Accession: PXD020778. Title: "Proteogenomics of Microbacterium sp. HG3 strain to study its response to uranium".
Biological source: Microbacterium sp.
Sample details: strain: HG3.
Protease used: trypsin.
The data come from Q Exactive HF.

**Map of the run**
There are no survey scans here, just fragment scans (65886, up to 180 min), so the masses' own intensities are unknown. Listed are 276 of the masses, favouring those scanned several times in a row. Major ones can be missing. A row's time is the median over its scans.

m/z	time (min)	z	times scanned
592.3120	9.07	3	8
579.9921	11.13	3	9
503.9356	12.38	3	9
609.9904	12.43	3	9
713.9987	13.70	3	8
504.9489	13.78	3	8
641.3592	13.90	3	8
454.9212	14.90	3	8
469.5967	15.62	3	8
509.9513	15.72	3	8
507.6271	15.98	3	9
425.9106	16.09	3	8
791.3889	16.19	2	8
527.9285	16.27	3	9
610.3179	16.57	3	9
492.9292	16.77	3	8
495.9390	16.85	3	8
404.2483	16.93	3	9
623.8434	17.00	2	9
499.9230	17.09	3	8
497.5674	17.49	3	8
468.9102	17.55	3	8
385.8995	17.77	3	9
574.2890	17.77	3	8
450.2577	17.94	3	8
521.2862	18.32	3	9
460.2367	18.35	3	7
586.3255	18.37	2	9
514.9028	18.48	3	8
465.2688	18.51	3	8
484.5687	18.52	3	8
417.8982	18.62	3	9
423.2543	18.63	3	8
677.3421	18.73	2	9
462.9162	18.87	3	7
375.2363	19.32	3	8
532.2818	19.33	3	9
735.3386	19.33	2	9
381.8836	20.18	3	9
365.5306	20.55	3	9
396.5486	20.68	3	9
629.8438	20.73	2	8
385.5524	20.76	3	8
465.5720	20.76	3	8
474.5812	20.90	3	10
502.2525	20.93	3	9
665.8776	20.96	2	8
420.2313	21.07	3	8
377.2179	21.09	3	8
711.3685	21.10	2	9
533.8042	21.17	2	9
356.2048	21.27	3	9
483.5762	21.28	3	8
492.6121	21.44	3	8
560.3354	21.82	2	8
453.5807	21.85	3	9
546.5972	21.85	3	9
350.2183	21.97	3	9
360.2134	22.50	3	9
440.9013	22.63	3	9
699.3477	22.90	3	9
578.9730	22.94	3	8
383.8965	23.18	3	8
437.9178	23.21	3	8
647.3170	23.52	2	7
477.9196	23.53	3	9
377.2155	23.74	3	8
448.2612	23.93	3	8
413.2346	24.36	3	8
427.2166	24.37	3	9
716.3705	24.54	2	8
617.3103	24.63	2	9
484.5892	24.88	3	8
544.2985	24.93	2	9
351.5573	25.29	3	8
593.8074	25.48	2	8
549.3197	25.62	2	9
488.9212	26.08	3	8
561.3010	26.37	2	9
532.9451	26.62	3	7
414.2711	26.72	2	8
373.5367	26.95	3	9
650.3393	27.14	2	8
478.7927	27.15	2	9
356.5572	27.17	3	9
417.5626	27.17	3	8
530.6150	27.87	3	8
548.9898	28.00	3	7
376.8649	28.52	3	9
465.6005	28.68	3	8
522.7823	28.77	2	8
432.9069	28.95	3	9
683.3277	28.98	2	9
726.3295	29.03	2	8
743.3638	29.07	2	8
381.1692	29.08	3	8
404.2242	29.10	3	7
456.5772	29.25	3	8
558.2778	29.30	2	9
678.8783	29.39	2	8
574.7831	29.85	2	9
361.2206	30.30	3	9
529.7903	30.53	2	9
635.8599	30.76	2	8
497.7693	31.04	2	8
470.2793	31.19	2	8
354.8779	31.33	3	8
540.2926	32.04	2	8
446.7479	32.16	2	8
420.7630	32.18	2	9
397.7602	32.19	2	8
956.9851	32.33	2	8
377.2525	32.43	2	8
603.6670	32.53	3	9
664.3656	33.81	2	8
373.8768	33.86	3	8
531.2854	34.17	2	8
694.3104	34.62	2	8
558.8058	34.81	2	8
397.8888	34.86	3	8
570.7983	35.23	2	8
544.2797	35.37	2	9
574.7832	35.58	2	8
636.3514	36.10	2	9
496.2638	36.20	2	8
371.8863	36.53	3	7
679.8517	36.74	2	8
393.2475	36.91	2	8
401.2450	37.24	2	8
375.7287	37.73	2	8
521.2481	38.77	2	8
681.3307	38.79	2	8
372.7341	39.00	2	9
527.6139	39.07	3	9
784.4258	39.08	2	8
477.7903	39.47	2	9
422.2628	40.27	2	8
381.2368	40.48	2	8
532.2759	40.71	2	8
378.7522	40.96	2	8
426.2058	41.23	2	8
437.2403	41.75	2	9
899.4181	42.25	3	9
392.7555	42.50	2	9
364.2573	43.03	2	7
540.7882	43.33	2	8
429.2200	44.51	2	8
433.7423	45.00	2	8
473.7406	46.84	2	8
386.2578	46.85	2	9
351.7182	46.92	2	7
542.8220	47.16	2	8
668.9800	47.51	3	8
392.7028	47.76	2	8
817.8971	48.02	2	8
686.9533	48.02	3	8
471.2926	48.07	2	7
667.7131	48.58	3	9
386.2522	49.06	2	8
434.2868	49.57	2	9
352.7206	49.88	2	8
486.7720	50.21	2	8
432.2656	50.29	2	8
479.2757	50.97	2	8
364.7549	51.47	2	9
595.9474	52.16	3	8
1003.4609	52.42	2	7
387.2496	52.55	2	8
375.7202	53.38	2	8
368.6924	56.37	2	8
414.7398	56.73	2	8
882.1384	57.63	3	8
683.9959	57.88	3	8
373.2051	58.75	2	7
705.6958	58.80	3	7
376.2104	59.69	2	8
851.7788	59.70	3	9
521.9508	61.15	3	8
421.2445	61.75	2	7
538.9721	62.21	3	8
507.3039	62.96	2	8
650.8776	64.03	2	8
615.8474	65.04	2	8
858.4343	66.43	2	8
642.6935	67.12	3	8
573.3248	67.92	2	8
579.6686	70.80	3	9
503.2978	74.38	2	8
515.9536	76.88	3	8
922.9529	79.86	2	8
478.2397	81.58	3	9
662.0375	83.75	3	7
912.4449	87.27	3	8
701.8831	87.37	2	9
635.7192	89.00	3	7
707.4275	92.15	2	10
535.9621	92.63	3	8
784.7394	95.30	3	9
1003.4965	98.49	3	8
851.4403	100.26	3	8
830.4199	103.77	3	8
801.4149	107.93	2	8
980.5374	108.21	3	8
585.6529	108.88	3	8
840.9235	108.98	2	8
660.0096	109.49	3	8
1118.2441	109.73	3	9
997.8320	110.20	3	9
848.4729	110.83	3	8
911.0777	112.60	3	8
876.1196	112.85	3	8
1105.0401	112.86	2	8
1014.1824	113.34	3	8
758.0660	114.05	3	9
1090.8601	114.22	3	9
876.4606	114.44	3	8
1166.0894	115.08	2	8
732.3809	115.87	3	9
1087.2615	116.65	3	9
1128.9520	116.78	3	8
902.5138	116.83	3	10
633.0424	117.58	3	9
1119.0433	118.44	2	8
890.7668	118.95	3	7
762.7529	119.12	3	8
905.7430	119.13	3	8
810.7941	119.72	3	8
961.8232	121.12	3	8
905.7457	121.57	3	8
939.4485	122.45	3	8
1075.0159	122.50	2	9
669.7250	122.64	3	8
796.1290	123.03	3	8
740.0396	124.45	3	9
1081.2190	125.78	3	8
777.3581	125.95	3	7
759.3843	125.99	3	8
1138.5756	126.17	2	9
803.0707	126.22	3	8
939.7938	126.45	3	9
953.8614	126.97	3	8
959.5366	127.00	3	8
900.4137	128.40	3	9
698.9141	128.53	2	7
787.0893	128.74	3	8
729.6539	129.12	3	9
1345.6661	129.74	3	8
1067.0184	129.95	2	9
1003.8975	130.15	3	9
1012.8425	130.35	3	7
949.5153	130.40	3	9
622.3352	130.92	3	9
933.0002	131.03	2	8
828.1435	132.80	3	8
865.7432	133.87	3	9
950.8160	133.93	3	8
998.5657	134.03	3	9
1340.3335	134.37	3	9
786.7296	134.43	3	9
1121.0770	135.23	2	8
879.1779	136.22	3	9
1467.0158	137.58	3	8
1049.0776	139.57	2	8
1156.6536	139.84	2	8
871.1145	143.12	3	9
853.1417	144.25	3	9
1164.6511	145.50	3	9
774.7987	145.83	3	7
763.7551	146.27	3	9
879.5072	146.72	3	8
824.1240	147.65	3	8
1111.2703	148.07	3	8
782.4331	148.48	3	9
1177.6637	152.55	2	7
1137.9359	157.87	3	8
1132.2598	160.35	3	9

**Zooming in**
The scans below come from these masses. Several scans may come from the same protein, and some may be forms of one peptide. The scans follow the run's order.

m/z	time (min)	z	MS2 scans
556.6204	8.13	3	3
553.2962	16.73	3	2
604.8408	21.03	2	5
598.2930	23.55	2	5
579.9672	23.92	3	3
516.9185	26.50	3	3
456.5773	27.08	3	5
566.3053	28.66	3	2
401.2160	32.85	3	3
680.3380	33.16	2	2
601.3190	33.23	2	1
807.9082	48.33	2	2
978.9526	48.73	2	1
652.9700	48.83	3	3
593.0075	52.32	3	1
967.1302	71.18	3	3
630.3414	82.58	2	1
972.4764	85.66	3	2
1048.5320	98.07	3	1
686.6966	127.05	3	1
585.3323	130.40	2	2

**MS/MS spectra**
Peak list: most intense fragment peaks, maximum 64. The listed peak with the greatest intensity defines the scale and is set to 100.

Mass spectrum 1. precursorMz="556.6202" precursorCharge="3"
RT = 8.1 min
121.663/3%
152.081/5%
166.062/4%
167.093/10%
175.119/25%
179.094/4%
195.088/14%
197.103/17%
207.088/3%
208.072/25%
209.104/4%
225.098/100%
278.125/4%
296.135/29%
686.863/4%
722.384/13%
Fragment matches:
  175.119 y1
  197.103 a2
  207.088 b2-18
  209.104 internal HA
  225.098 b2
  278.125 b3-18
  296.135 b3
  686.863 y13(2+)
  722.384 y14(2+)
Top candidate: SHAAGTGAEVEREVVR
Probability: 60%
Protein: Histidine ammonia-lyase (hutH, A0AAJ6ANP9, Microbacterium maritypicum), if the peptide is right

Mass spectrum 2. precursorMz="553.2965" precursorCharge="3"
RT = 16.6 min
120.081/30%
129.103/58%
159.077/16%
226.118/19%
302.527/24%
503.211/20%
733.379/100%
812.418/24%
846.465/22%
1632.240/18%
Fragment matches:
  120.081 immonium F
  129.103 y1-18
  159.077 internal TG
  503.211 b4
  733.379 y7
  812.418 b7
  846.465 y8
Top candidate: FAHM(+15.99)PLVLGETGNKK
Probability: 60%
Protein: Glutamate--tRNA ligase (gltX, A0ACD4B1W0, Microbacterium maritypicum), if the peptide is right

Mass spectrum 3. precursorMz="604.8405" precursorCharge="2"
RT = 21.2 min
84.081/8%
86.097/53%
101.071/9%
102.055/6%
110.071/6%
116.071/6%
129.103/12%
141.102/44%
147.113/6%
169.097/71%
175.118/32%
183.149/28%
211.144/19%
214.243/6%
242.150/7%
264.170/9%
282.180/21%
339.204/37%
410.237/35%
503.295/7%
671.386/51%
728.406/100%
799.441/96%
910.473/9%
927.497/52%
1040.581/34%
Fragment matches:
  86.097 immonium L/I
  101.071 immonium Q
  141.102 a2
  169.097 b2
  175.118 y1
  183.149 internal PL-28
  211.144 internal PL
  242.150 internal LQ
  264.170 b3-18
  282.180 b3
  339.204 internal PLQ
  410.237 b4
  503.295 y5
  671.386 y7
  728.406 y8
  799.441 y9
  910.473 y10-17
  927.497 y10
  1040.581 y11
Top candidate: APLQAGPATGAVR
Probability: 99%
Protein: Histidine ammonia-lyase (hutH, A0AAJ6ANP9, Microbacterium maritypicum)

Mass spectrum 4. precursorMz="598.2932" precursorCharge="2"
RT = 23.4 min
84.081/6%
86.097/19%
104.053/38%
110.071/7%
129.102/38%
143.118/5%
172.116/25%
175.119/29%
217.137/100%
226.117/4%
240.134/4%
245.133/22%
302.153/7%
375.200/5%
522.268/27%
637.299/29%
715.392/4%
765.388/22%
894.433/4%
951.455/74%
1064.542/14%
Fragment matches:
  84.081 immonium K-17
  86.097 immonium L/I
  104.053 immonium M
  175.119 y1
  217.137 a2
  245.133 b2
  302.153 b3
  375.200 y3
  522.268 y4
  637.299 y5
  765.388 y6
  894.433 y7
  951.455 y8
  1064.542 y9
Top candidate: MLGEKDFAER
Probability: 99%
Protein: Glutamate--tRNA ligase (gltX, A0ACD4B1W0, Microbacterium maritypicum)

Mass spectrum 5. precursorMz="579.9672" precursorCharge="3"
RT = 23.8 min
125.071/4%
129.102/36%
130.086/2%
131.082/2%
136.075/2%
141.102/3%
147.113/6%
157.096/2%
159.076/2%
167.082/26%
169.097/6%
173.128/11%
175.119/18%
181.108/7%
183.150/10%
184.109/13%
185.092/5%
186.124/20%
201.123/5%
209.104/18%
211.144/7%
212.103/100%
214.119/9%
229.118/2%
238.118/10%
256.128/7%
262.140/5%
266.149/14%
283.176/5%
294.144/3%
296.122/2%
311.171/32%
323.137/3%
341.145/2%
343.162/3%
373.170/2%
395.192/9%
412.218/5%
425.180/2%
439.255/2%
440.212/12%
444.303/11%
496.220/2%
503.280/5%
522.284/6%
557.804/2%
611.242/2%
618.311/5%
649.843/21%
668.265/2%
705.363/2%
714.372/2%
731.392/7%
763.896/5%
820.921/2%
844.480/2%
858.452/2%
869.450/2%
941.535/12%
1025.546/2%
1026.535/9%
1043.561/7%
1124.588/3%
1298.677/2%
Fragment matches:
  131.082 internal SA-28
  141.102 internal AP-28
  157.096 internal PS-28
  159.076 internal SA
  167.082 internal PS-18
  169.097 internal AP
  175.119 y1
  184.109 a2
  185.092 internal PS
  186.124 internal NV-28
  201.123 internal VE-28
  212.103 b2
  214.119 internal NV
  229.118 internal VE
  238.118 internal PSA-18
  256.128 internal PSA
  283.176 a3
  294.144 b3-17
  311.171 b3
  343.162 internal NVE
  412.218 a4
  440.212 b4
  444.303 y3
  522.284 y10(2+)
  557.804 y11(2+)
  649.843 y13(2+)
  705.363 y14-18(2+)
  714.372 y14(2+)
  763.896 y15(2+)
  820.921 y16(2+)
  858.452 y8-17
  869.450 prec(2+)
  1025.546 y10-18
  1026.535 y10-17
  1043.561 y10
  1298.677 y13
Top candidate: PNVEPSAPASAASDLRR
Probability: 99%

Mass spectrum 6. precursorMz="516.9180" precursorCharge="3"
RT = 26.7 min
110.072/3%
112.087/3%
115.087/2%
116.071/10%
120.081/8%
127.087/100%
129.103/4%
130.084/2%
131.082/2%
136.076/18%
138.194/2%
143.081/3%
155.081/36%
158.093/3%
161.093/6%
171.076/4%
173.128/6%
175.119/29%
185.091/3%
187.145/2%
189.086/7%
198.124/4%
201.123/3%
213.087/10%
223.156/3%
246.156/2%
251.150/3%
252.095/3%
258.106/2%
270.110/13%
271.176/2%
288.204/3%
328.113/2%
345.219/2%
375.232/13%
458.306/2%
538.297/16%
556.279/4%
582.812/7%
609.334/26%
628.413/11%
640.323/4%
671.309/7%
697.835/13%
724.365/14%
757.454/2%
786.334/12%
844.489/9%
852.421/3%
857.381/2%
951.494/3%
Fragment matches:
  112.087 immonium R-17
  127.087 a2
  136.076 immonium Y
  155.081 b2
  158.093 y1-17
  173.128 internal SL-28
  175.119 y1
  185.091 internal PD-28
  201.123 internal SL
  213.087 internal PD
  252.095 b3-18
  270.110 b3
  271.176 y2-17
  288.204 y2
  328.113 internal PDD
  375.232 y3
  538.297 y4
  582.812 y10(2+)
  609.334 y5
  640.323 y11(2+)
  697.835 y12(2+)
  724.365 y6
  852.421 y7
  951.494 y8
Top candidate: GPDDGRVQDAYSLR
Probability: 99%
Protein: Histidine ammonia-lyase (hutH, A0AAJ6ANP9, Microbacterium maritypicum)

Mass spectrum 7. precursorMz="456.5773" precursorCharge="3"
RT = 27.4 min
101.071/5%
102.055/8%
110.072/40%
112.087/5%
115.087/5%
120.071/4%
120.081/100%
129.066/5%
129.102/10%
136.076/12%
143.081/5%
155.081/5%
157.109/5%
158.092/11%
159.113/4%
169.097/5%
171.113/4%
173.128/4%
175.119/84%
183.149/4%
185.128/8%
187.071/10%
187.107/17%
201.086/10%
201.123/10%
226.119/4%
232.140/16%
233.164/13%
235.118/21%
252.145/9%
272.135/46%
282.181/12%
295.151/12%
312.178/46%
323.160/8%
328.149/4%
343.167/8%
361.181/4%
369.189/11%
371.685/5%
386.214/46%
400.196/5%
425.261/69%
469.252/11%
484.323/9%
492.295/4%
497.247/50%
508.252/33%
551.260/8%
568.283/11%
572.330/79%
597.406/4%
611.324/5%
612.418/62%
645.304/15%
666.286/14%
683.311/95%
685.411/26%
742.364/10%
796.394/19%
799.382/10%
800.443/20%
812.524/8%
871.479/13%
Fragment matches:
  101.071 immonium Q
  110.072 immonium H
  112.087 immonium R-17
  120.081 immonium F
  157.109 y1-18
  158.092 y1-17
  175.119 y1
  187.071 internal AD
  226.119 internal PQ
  272.135 b2
  295.151 y2-17
  312.178 y2
  369.189 b3
  425.261 y3
  469.252 a4
  497.247 b4
  551.260 b5-17
  568.283 b5
  572.330 y4
  666.286 b6-17
  683.311 b6
  685.411 y5
  796.394 b7
  800.443 y6
  871.479 y7
Top candidate: RDPQADLFLHR
Probability: 99%
Protein: Glutamate--tRNA ligase (gltX, A0ACD4B1W0, Microbacterium maritypicum)

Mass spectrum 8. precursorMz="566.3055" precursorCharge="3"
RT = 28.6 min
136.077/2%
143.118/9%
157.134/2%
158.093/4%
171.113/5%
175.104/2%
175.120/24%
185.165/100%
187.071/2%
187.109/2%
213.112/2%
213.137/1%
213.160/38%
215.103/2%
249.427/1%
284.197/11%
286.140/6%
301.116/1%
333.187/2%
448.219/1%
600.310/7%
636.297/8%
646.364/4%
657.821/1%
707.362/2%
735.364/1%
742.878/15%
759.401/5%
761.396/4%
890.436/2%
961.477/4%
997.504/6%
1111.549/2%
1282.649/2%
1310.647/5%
Fragment matches:
  143.118 internal AV-28
  158.093 y1-17
  171.113 internal AV
  175.120 y1
  185.165 a2
  187.071 internal DA
  187.109 internal VD-28
  213.160 b2
  215.103 internal VD
  284.197 b3
  286.140 internal AVD
  301.116 internal DAN
  600.310 y11(2+)
  657.821 y12(2+)
  707.362 y13(2+)
  742.878 y14(2+)
  997.504 y9-17
  1111.549 y10-17
Top candidate: VIAVDANPDRGTLAER
Probability: 90%
Protein: CobQ/CobB/MinD/ParA nucleotide binding domain-containing protein (MLI01_11030, A0A4Y4B396, Microbacterium maritypicum)

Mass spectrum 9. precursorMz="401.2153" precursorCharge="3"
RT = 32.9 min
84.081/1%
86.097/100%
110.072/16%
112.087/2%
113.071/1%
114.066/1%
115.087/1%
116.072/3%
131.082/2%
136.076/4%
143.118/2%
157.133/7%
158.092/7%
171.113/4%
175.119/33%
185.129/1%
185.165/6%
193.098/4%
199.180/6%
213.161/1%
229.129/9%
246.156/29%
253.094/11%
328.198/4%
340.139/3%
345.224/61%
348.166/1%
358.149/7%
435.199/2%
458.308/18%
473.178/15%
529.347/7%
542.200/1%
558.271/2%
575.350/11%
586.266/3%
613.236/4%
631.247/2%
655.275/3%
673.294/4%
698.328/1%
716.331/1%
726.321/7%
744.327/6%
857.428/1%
Fragment matches:
  86.097 immonium L/I
  110.072 immonium H
  112.087 immonium R-17
  136.076 immonium Y
  143.118 internal VA-28
  157.133 internal AI-28
  158.092 y1-17
  171.113 internal VA
  175.119 y1
  185.129 internal AI
  185.165 internal IV-28
  193.098 a2
  213.161 internal IV
  229.129 y2-17
  246.156 y2
  253.094 internal HD
  328.198 y3-17
  340.139 b3-18
  345.224 y3
  358.149 b3
  458.308 y4
  473.178 b4
  529.347 y5
  558.271 a5
  586.266 b5
  673.294 b6
  716.331 a7
  726.321 b7-18
  744.327 b7
Top candidate: GYHDISAIVAR
Probability: 99%
Protein: CobQ/CobB/MinD/ParA nucleotide binding domain-containing protein (MLI01_11030, A0A4Y4B396, Microbacterium maritypicum)

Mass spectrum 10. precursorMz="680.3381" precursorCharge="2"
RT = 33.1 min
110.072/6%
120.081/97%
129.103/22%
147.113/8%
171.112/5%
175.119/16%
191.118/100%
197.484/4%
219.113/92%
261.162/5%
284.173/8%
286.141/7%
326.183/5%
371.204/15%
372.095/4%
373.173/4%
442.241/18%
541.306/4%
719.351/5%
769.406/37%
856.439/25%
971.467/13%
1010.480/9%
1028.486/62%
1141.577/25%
Fragment matches:
  110.072 immonium H
  120.081 immonium F
  129.103 y1-18
  147.113 y1
  171.112 internal LG
  191.118 a2
  219.113 b2
  261.162 internal FL
  284.173 y2
  286.141 internal LGD
  371.204 y3
  373.173 internal LGDS
  442.241 y4
  541.306 y5
  769.406 y7
  856.439 y8
  971.467 y9
  1010.480 y10-18
  1028.486 y10
  1141.577 y11
Top candidate: AFLGDSPMVASHK
Probability: 99%
Protein: Histidine ammonia-lyase (hutH, A0AAJ6ANP9, Microbacterium maritypicum)

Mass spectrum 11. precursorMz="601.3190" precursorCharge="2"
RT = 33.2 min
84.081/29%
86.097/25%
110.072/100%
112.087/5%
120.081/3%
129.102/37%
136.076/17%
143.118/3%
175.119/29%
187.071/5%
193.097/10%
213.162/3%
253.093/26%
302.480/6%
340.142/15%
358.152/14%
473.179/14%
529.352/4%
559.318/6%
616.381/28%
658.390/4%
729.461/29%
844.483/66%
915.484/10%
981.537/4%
The same neutral mass as scan 9, in a different charge state and at about the same time. Shared peaks include that scan's b3, b4, y1 and y5.
Fragment matches:
  86.097 immonium L/I
  110.072 immonium H
  112.087 immonium R-17
  136.076 immonium Y
  175.119 y1
  193.097 a2
  213.162 internal IV
  253.093 internal HD
  340.142 b3-18
  358.152 b3
  473.179 b4
  529.352 y5
  616.381 y6
  729.461 y7
  844.483 y8
  981.537 y9
Top candidate: GYHDISAIVAR
Probability: 99%
Protein: CobQ/CobB/MinD/ParA nucleotide binding domain-containing protein (MLI01_11030, A0A4Y4B396, Microbacterium maritypicum)

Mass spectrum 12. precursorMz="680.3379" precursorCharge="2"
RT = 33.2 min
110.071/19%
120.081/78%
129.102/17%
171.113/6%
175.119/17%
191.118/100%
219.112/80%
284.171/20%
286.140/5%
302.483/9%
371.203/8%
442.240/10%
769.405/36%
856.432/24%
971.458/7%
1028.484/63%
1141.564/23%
Same precursor as scan 10 and at about the same time. Shared peaks include scan 10's y2, y3, y4, y7, y8, y9, y10 and y11.
Fragment matches:
  110.071 immonium H
  120.081 immonium F
  129.102 y1-18
  171.113 internal LG
  191.118 a2
  219.112 b2
  284.171 y2
  286.140 internal LGD
  371.203 y3
  442.240 y4
  769.405 y7
  856.432 y8
  971.458 y9
  1028.484 y10
  1141.564 y11
Top candidate: AFLGDSPMVASHK
Probability: 99%
Protein: Histidine ammonia-lyase (hutH, A0AAJ6ANP9, Microbacterium maritypicum)

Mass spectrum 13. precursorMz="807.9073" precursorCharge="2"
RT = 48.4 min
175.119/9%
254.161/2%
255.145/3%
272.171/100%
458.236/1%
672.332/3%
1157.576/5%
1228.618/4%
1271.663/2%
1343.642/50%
Fragment matches:
  175.119 y1
  254.161 y2-18
  255.145 y2-17
  272.171 y2
  458.236 y4
  672.332 b6
  1157.576 b11
  1228.618 b12
  1343.642 b13
Top candidate: DATRLDVLASDADPR
Probability: 90%
Protein: CobQ/CobB/MinD/ParA nucleotide binding domain-containing protein (MLI01_11030, A0A4Y4B396, Microbacterium maritypicum)

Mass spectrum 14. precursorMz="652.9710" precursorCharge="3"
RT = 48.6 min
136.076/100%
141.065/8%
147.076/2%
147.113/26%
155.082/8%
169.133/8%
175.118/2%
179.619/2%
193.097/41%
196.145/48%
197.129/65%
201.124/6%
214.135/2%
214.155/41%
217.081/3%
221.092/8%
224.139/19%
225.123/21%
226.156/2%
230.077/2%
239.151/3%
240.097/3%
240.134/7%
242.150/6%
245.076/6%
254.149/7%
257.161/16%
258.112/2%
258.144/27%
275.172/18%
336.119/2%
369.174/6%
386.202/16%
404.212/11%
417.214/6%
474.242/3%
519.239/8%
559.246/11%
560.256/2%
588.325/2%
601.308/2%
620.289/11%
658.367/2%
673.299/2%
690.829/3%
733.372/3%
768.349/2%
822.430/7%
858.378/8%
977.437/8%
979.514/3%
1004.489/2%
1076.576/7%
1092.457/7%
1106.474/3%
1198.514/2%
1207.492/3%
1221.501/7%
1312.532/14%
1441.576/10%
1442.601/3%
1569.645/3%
Fragment matches:
  136.076 immonium Y
  147.113 y1
  193.097 internal GY-28
  214.155 a2
  217.081 internal TD
  221.092 internal GY
  224.139 b2-18
  225.123 b2-17
  230.077 internal DN
  242.150 b2
  245.076 internal DE
  257.161 y2-18
  258.144 y2-17
  275.172 y2
  336.119 internal GYD
  386.202 y3-18
  404.212 y3
  519.239 y4
  559.246 b5-18
  620.289 y5
  673.299 b6-18
  690.829 y11(2+)
  733.372 y6
  768.349 b13-18(2+)
  858.378 y14(2+)
  1004.489 y8
  1092.457 b9-17
  1207.492 b10-17
Top candidate: QLGYDNFDRDLTDEQK
Probability: 99%
Protein: a variant or close relative of Glutamate--tRNA ligase (gltX, A0ACD4B1W0, Microbacterium maritypicum)

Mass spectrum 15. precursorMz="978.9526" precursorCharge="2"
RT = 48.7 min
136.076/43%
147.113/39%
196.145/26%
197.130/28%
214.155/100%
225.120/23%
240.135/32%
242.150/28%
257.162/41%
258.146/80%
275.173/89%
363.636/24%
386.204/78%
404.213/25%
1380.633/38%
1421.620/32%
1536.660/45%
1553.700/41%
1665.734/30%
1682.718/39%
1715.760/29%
The same neutral mass as scan 14, in a different charge state and at about the same time. Recurring here: scan 14's b2, y1, y2 and y3.
Fragment matches:
  136.076 immonium Y
  147.113 y1
  214.155 a2
  225.120 b2-17
  242.150 b2
  257.162 y2-18
  258.146 y2-17
  275.173 y2
  386.204 y3-18
  404.213 y3
  1380.633 y11
  1421.620 b12-17
  1536.660 b13-17
  1553.700 b13
  1665.734 b14-17
  1682.718 b14
  1715.760 y14
Top candidate: QLGYDNFDRDLTDEQK
Probability: 90%
Protein: a variant or close relative of Glutamate--tRNA ligase (gltX, A0ACD4B1W0, Microbacterium maritypicum)

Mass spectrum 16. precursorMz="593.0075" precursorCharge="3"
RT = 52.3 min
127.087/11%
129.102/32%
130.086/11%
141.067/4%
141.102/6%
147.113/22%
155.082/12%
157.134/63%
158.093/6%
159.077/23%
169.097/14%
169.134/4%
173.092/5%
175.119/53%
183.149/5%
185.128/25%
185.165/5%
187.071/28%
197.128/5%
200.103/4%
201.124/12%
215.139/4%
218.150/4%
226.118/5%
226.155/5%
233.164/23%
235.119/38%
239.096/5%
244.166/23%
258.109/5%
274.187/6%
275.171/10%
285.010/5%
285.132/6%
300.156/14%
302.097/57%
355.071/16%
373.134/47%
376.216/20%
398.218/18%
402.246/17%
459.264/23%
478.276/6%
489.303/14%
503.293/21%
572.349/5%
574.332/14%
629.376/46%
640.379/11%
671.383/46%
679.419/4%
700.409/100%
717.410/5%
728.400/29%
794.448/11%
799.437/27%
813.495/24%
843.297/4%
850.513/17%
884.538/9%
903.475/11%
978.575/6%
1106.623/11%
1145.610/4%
Compared with scan 3, the neutral mass is about 568.33 Da heavier. Shared peaks include scan 3's y1, y5, y7, y8 and y9. Shifted by that mass: scan 3's b3 to 850.513 (b8 here), b4 to 978.575 (b9 here).
Fragment matches:
  157.134 a2
  158.093 y1-17
  175.119 y1
  185.128 b2
  226.118 internal AGP
  274.187 y2
  300.156 b3
  402.246 y4
  503.293 y5
  574.332 y6
  640.379 b6
  671.383 y7
  728.400 y8
  799.437 y9
  850.513 b8
  978.575 b9
  1106.623 b11
Top candidate: ALDLRAPLQAGPATGAVR
Probability: 99%
Protein: Histidine ammonia-lyase (hutH, A0AAJ6ANP9, Microbacterium maritypicum)
Likely also present: LFHPHELDADLLTGAK [z=3] - y1 147.113, y2 218.150, y3 275.171, y4 376.216, b3 398.218, y5 489.303, y7 717.410, y9 903.475, y11 1145.610

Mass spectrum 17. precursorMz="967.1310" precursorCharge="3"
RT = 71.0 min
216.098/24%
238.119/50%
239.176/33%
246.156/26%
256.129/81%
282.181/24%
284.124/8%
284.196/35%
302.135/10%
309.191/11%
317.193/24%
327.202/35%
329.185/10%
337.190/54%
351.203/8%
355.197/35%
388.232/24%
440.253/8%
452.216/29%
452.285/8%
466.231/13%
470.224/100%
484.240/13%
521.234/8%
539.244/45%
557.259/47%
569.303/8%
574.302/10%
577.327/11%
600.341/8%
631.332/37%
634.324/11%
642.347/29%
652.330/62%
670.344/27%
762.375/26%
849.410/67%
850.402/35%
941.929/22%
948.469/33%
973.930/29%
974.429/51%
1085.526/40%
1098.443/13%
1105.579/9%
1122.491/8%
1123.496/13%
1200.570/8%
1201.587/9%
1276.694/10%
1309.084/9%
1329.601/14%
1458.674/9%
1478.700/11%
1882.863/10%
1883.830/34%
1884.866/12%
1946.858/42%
Fragment matches:
  238.119 internal PAS-18
  246.156 y2
  256.129 internal PAS
  284.124 internal SVD-18
  284.196 b3
  302.135 internal SVD
  317.193 y3
  355.197 internal VPAS
  388.232 y4
  452.285 b5
  466.231 y9-17(2+)
  470.224 internal PASVD
  557.259 internal PASVDS
  574.302 y5
  631.332 y6
  762.375 y7
  849.410 y8
  941.929 y18-64(2+)
  948.469 y9
  973.930 y18(2+)
  974.429 y18(2+)+i
  1085.526 y10
  1122.491 y21-18(2+)
  1200.570 y11
  1329.601 y12
  1882.863 y18-64
  1946.858 y18
Top candidate: LAVPASVDSIPSSAM(+15.99)QEDHVSMGWAAAR
Probability: 99%
Protein: Histidine ammonia-lyase (hutH, A0AAJ6ANP9, Microbacterium maritypicum)

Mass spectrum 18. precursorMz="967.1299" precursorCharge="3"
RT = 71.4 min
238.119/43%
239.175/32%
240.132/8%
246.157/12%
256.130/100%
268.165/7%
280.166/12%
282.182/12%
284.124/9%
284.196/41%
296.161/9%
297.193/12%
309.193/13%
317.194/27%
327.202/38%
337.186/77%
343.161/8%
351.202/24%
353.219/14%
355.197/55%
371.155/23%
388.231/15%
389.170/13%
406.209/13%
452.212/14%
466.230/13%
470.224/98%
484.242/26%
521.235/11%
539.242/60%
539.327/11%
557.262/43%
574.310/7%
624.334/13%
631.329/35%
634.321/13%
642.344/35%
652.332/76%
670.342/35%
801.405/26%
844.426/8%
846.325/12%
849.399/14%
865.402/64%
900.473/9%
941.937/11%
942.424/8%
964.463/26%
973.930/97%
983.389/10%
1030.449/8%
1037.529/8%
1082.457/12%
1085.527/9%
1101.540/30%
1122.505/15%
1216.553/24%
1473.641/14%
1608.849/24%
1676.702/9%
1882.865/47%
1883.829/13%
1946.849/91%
The same precursor as scan 17 and at about the same time. A modification may sit on another residue here, which would move the fragments between the two sites. The peaks in common include scan 17's b3, y2, y3, y4, y5, y6, y18 and y18(2+).
Fragment matches:
  238.119 internal PAS-18
  246.157 y2
  256.130 internal PAS
  268.165 internal AVP
  284.196 b3
  317.194 y3
  343.161 internal PSSA
  355.197 internal VPAS
  388.231 y4
  389.170 internal SVDS
  470.224 internal PASVD
  539.327 b6
  574.310 y5
  631.329 y6
  801.405 y8-64
  865.402 y8
  900.473 y9-64
  964.463 y9
  973.930 y18(2+)
  1037.529 y10-64
  1101.540 y10
  1122.505 y21-18(2+)
  1216.553 y11
  1473.641 y13
  1946.849 y18
Top candidate: LAVPASVDSIPSSAMQEDHVSM(+15.99)GWAAAR
Probability: 90%
Protein: Histidine ammonia-lyase (hutH, A0AAJ6ANP9, Microbacterium maritypicum)

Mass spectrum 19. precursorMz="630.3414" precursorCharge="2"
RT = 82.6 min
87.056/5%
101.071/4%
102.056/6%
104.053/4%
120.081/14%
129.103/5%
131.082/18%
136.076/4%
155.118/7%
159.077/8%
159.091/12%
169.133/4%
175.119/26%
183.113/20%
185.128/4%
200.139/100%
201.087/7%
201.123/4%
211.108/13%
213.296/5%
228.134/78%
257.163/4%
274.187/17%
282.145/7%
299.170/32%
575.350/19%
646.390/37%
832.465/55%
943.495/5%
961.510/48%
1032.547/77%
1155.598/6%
Fragment matches:
  87.056 a1
  102.056 immonium E
  131.082 internal AS-28
  159.077 internal AS
  159.091 immonium W
  175.119 y1
  185.128 internal LA
  200.139 a2
  201.087 internal AE
  211.108 b2-17
  228.134 b2
  257.163 y2-17
  274.187 y2
  282.145 b3-17
  299.170 b3
  575.350 y5
  646.390 y6
  832.465 y7
  943.495 y8-18
  961.510 y8
  1032.547 y9
Top candidate: NLAEWASTIVR
Probability: 99%

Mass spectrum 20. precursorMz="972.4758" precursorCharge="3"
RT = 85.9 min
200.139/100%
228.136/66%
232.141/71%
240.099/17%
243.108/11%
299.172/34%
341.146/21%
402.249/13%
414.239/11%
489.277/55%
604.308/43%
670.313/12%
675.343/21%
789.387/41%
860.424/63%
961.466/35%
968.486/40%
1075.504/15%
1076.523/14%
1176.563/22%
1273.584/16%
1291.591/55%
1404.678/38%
Fragment matches: no assignments
Top candidate: not identified
Part of the spectrum fits: NIANQEANLIEQTALDTNTANADSGIGR [z=3] - b2 228.136, y2 232.141, b3 299.172, y4 402.249, y5 489.277, y6 604.308, b6 670.313, y7 675.343, y8 789.387, y9 860.424, y10 961.466, b9 968.486, y12 1176.563, y13 1291.591, y14 1404.678

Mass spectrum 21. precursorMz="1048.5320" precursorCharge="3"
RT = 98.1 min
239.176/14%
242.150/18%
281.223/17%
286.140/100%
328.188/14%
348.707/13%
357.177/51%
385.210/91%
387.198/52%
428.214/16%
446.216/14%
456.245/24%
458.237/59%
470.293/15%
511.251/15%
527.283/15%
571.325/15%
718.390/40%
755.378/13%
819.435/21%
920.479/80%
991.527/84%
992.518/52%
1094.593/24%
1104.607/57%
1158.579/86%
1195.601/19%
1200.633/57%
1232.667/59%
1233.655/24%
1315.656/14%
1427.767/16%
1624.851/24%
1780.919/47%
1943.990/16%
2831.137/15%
Fragment matches:
  242.150 internal GLA
  286.140 internal IDG
  328.188 b3
  357.177 internal DGLA
  385.210 b4
  387.198 y3
  446.216 internal PNPH
  458.237 y4
  571.325 y5
  718.390 y6
  819.435 y7
  920.479 y8
  991.527 y9
  1104.607 y10
  1232.667 y12
  1624.851 y16
  1780.919 y18
  1943.990 y19
Top candidate: VIDGLAADPNPHYGVSTGFGALATTFIAPDR
Probability: 90%
Protein: Histidine ammonia-lyase (hutH, A0AAJ6ANP9, Microbacterium maritypicum)

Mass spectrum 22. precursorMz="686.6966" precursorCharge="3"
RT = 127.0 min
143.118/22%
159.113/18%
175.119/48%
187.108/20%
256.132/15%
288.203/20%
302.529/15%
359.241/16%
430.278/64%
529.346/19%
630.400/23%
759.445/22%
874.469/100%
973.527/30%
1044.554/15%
Fragment matches:
  159.113 a2
  175.119 y1
  187.108 b2
  256.132 b3-18
  288.203 y2
  359.241 y3
  430.278 y4
  529.346 y5
  630.400 y6
  874.469 y8
  973.527 y9
Top candidate: VSSVDAEALAAAVDETVAALR
Probability: 99%

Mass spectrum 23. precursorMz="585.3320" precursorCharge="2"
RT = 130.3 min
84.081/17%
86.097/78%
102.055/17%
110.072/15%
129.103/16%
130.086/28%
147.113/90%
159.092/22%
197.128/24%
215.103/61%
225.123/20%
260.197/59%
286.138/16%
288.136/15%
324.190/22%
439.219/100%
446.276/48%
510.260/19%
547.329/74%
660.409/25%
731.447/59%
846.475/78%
Fragment matches:
  84.081 immonium K-17
  86.097 immonium L/I
  129.103 y1-18
  130.086 y1-17
  147.113 y1
  159.092 immonium W
  197.128 a2
  215.103 internal VD
  225.123 b2
  260.197 y2
  286.138 internal VDA
  288.136 internal TW
  324.190 b3
  439.219 b4
  446.276 y3
  510.260 b5
  547.329 y4
  660.409 y5
  731.447 y6
  846.475 y7
Top candidate: (-17.03)-QLVDALTWLK
Probability: 99%
Protein: Glutamate--tRNA ligase (gltX, A0ACD4B1W0, Microbacterium maritypicum)

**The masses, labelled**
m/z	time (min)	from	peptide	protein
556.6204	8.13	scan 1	SHAAGTGAEVEREVVR (uncertain)	hutH, if the peptide is right
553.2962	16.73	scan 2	FAHM(+15.99)PLVLGETGNKK (uncertain)	gltX, if the peptide is right
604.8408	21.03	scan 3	APLQAGPATGAVR	hutH
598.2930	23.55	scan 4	MLGEKDFAER	gltX
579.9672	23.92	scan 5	PNVEPSAPASAASDLRR	-
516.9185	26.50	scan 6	GPDDGRVQDAYSLR	hutH
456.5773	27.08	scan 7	RDPQADLFLHR	gltX
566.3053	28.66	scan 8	VIAVDANPDRGTLAER	CobQ/CobB/MinD/ParA nucleotide binding domain-containing protein (A0A4Y4B396)
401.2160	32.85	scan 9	GYHDISAIVAR	CobQ/CobB/MinD/ParA nucleotide binding domain-containing protein (A0A4Y4B396)
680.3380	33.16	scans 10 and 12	AFLGDSPMVASHK	hutH
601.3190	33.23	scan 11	GYHDISAIVAR	CobQ/CobB/MinD/ParA nucleotide binding domain-containing protein (A0A4Y4B396)
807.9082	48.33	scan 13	DATRLDVLASDADPR	CobQ/CobB/MinD/ParA nucleotide binding domain-containing protein (A0A4Y4B396)
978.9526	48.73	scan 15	QLGYDNFDRDLTDEQK	a variant or close relative of gltX
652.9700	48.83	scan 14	QLGYDNFDRDLTDEQK	a variant or close relative of gltX
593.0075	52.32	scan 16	ALDLRAPLQAGPATGAVR	hutH
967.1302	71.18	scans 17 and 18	LAVPASVDSIPSSAM(+15.99)QEDHVSMGWAAAR	hutH
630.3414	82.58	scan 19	NLAEWASTIVR	-
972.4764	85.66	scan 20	not assigned	-
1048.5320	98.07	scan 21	VIDGLAADPNPHYGVSTGFGALATTFIAPDR	hutH
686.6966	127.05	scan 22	VSSVDAEALAAAVDETVAALR	-
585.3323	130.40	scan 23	(-17.03)-QLVDALTWLK	gltX

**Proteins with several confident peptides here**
- Scans 3, 6, 10, 12, 16, 17, 18 and 21: 6 peptides of Histidine ammonia-lyase (hutH, A0AAJ6ANP9, Microbacterium maritypicum). These scans cover residues 45-75, 263-289, 404-431 and 454-471 of its 513 residues. Scan 1 may belong here too.
- Scans 4, 7, 14, 15 and 23: 4 peptides of Glutamate--tRNA ligase (gltX, A0ACD4B1W0, Microbacterium maritypicum) or of its close relatives. Scan 2 may belong here too.
- Scans 8, 9, 11 and 13: 3 peptides of CobQ/CobB/MinD/ParA nucleotide binding domain-containing protein (MLI01_11030, A0A4Y4B396, Microbacterium maritypicum). These scans cover residues 351-366 and 388-413 of its 567 residues.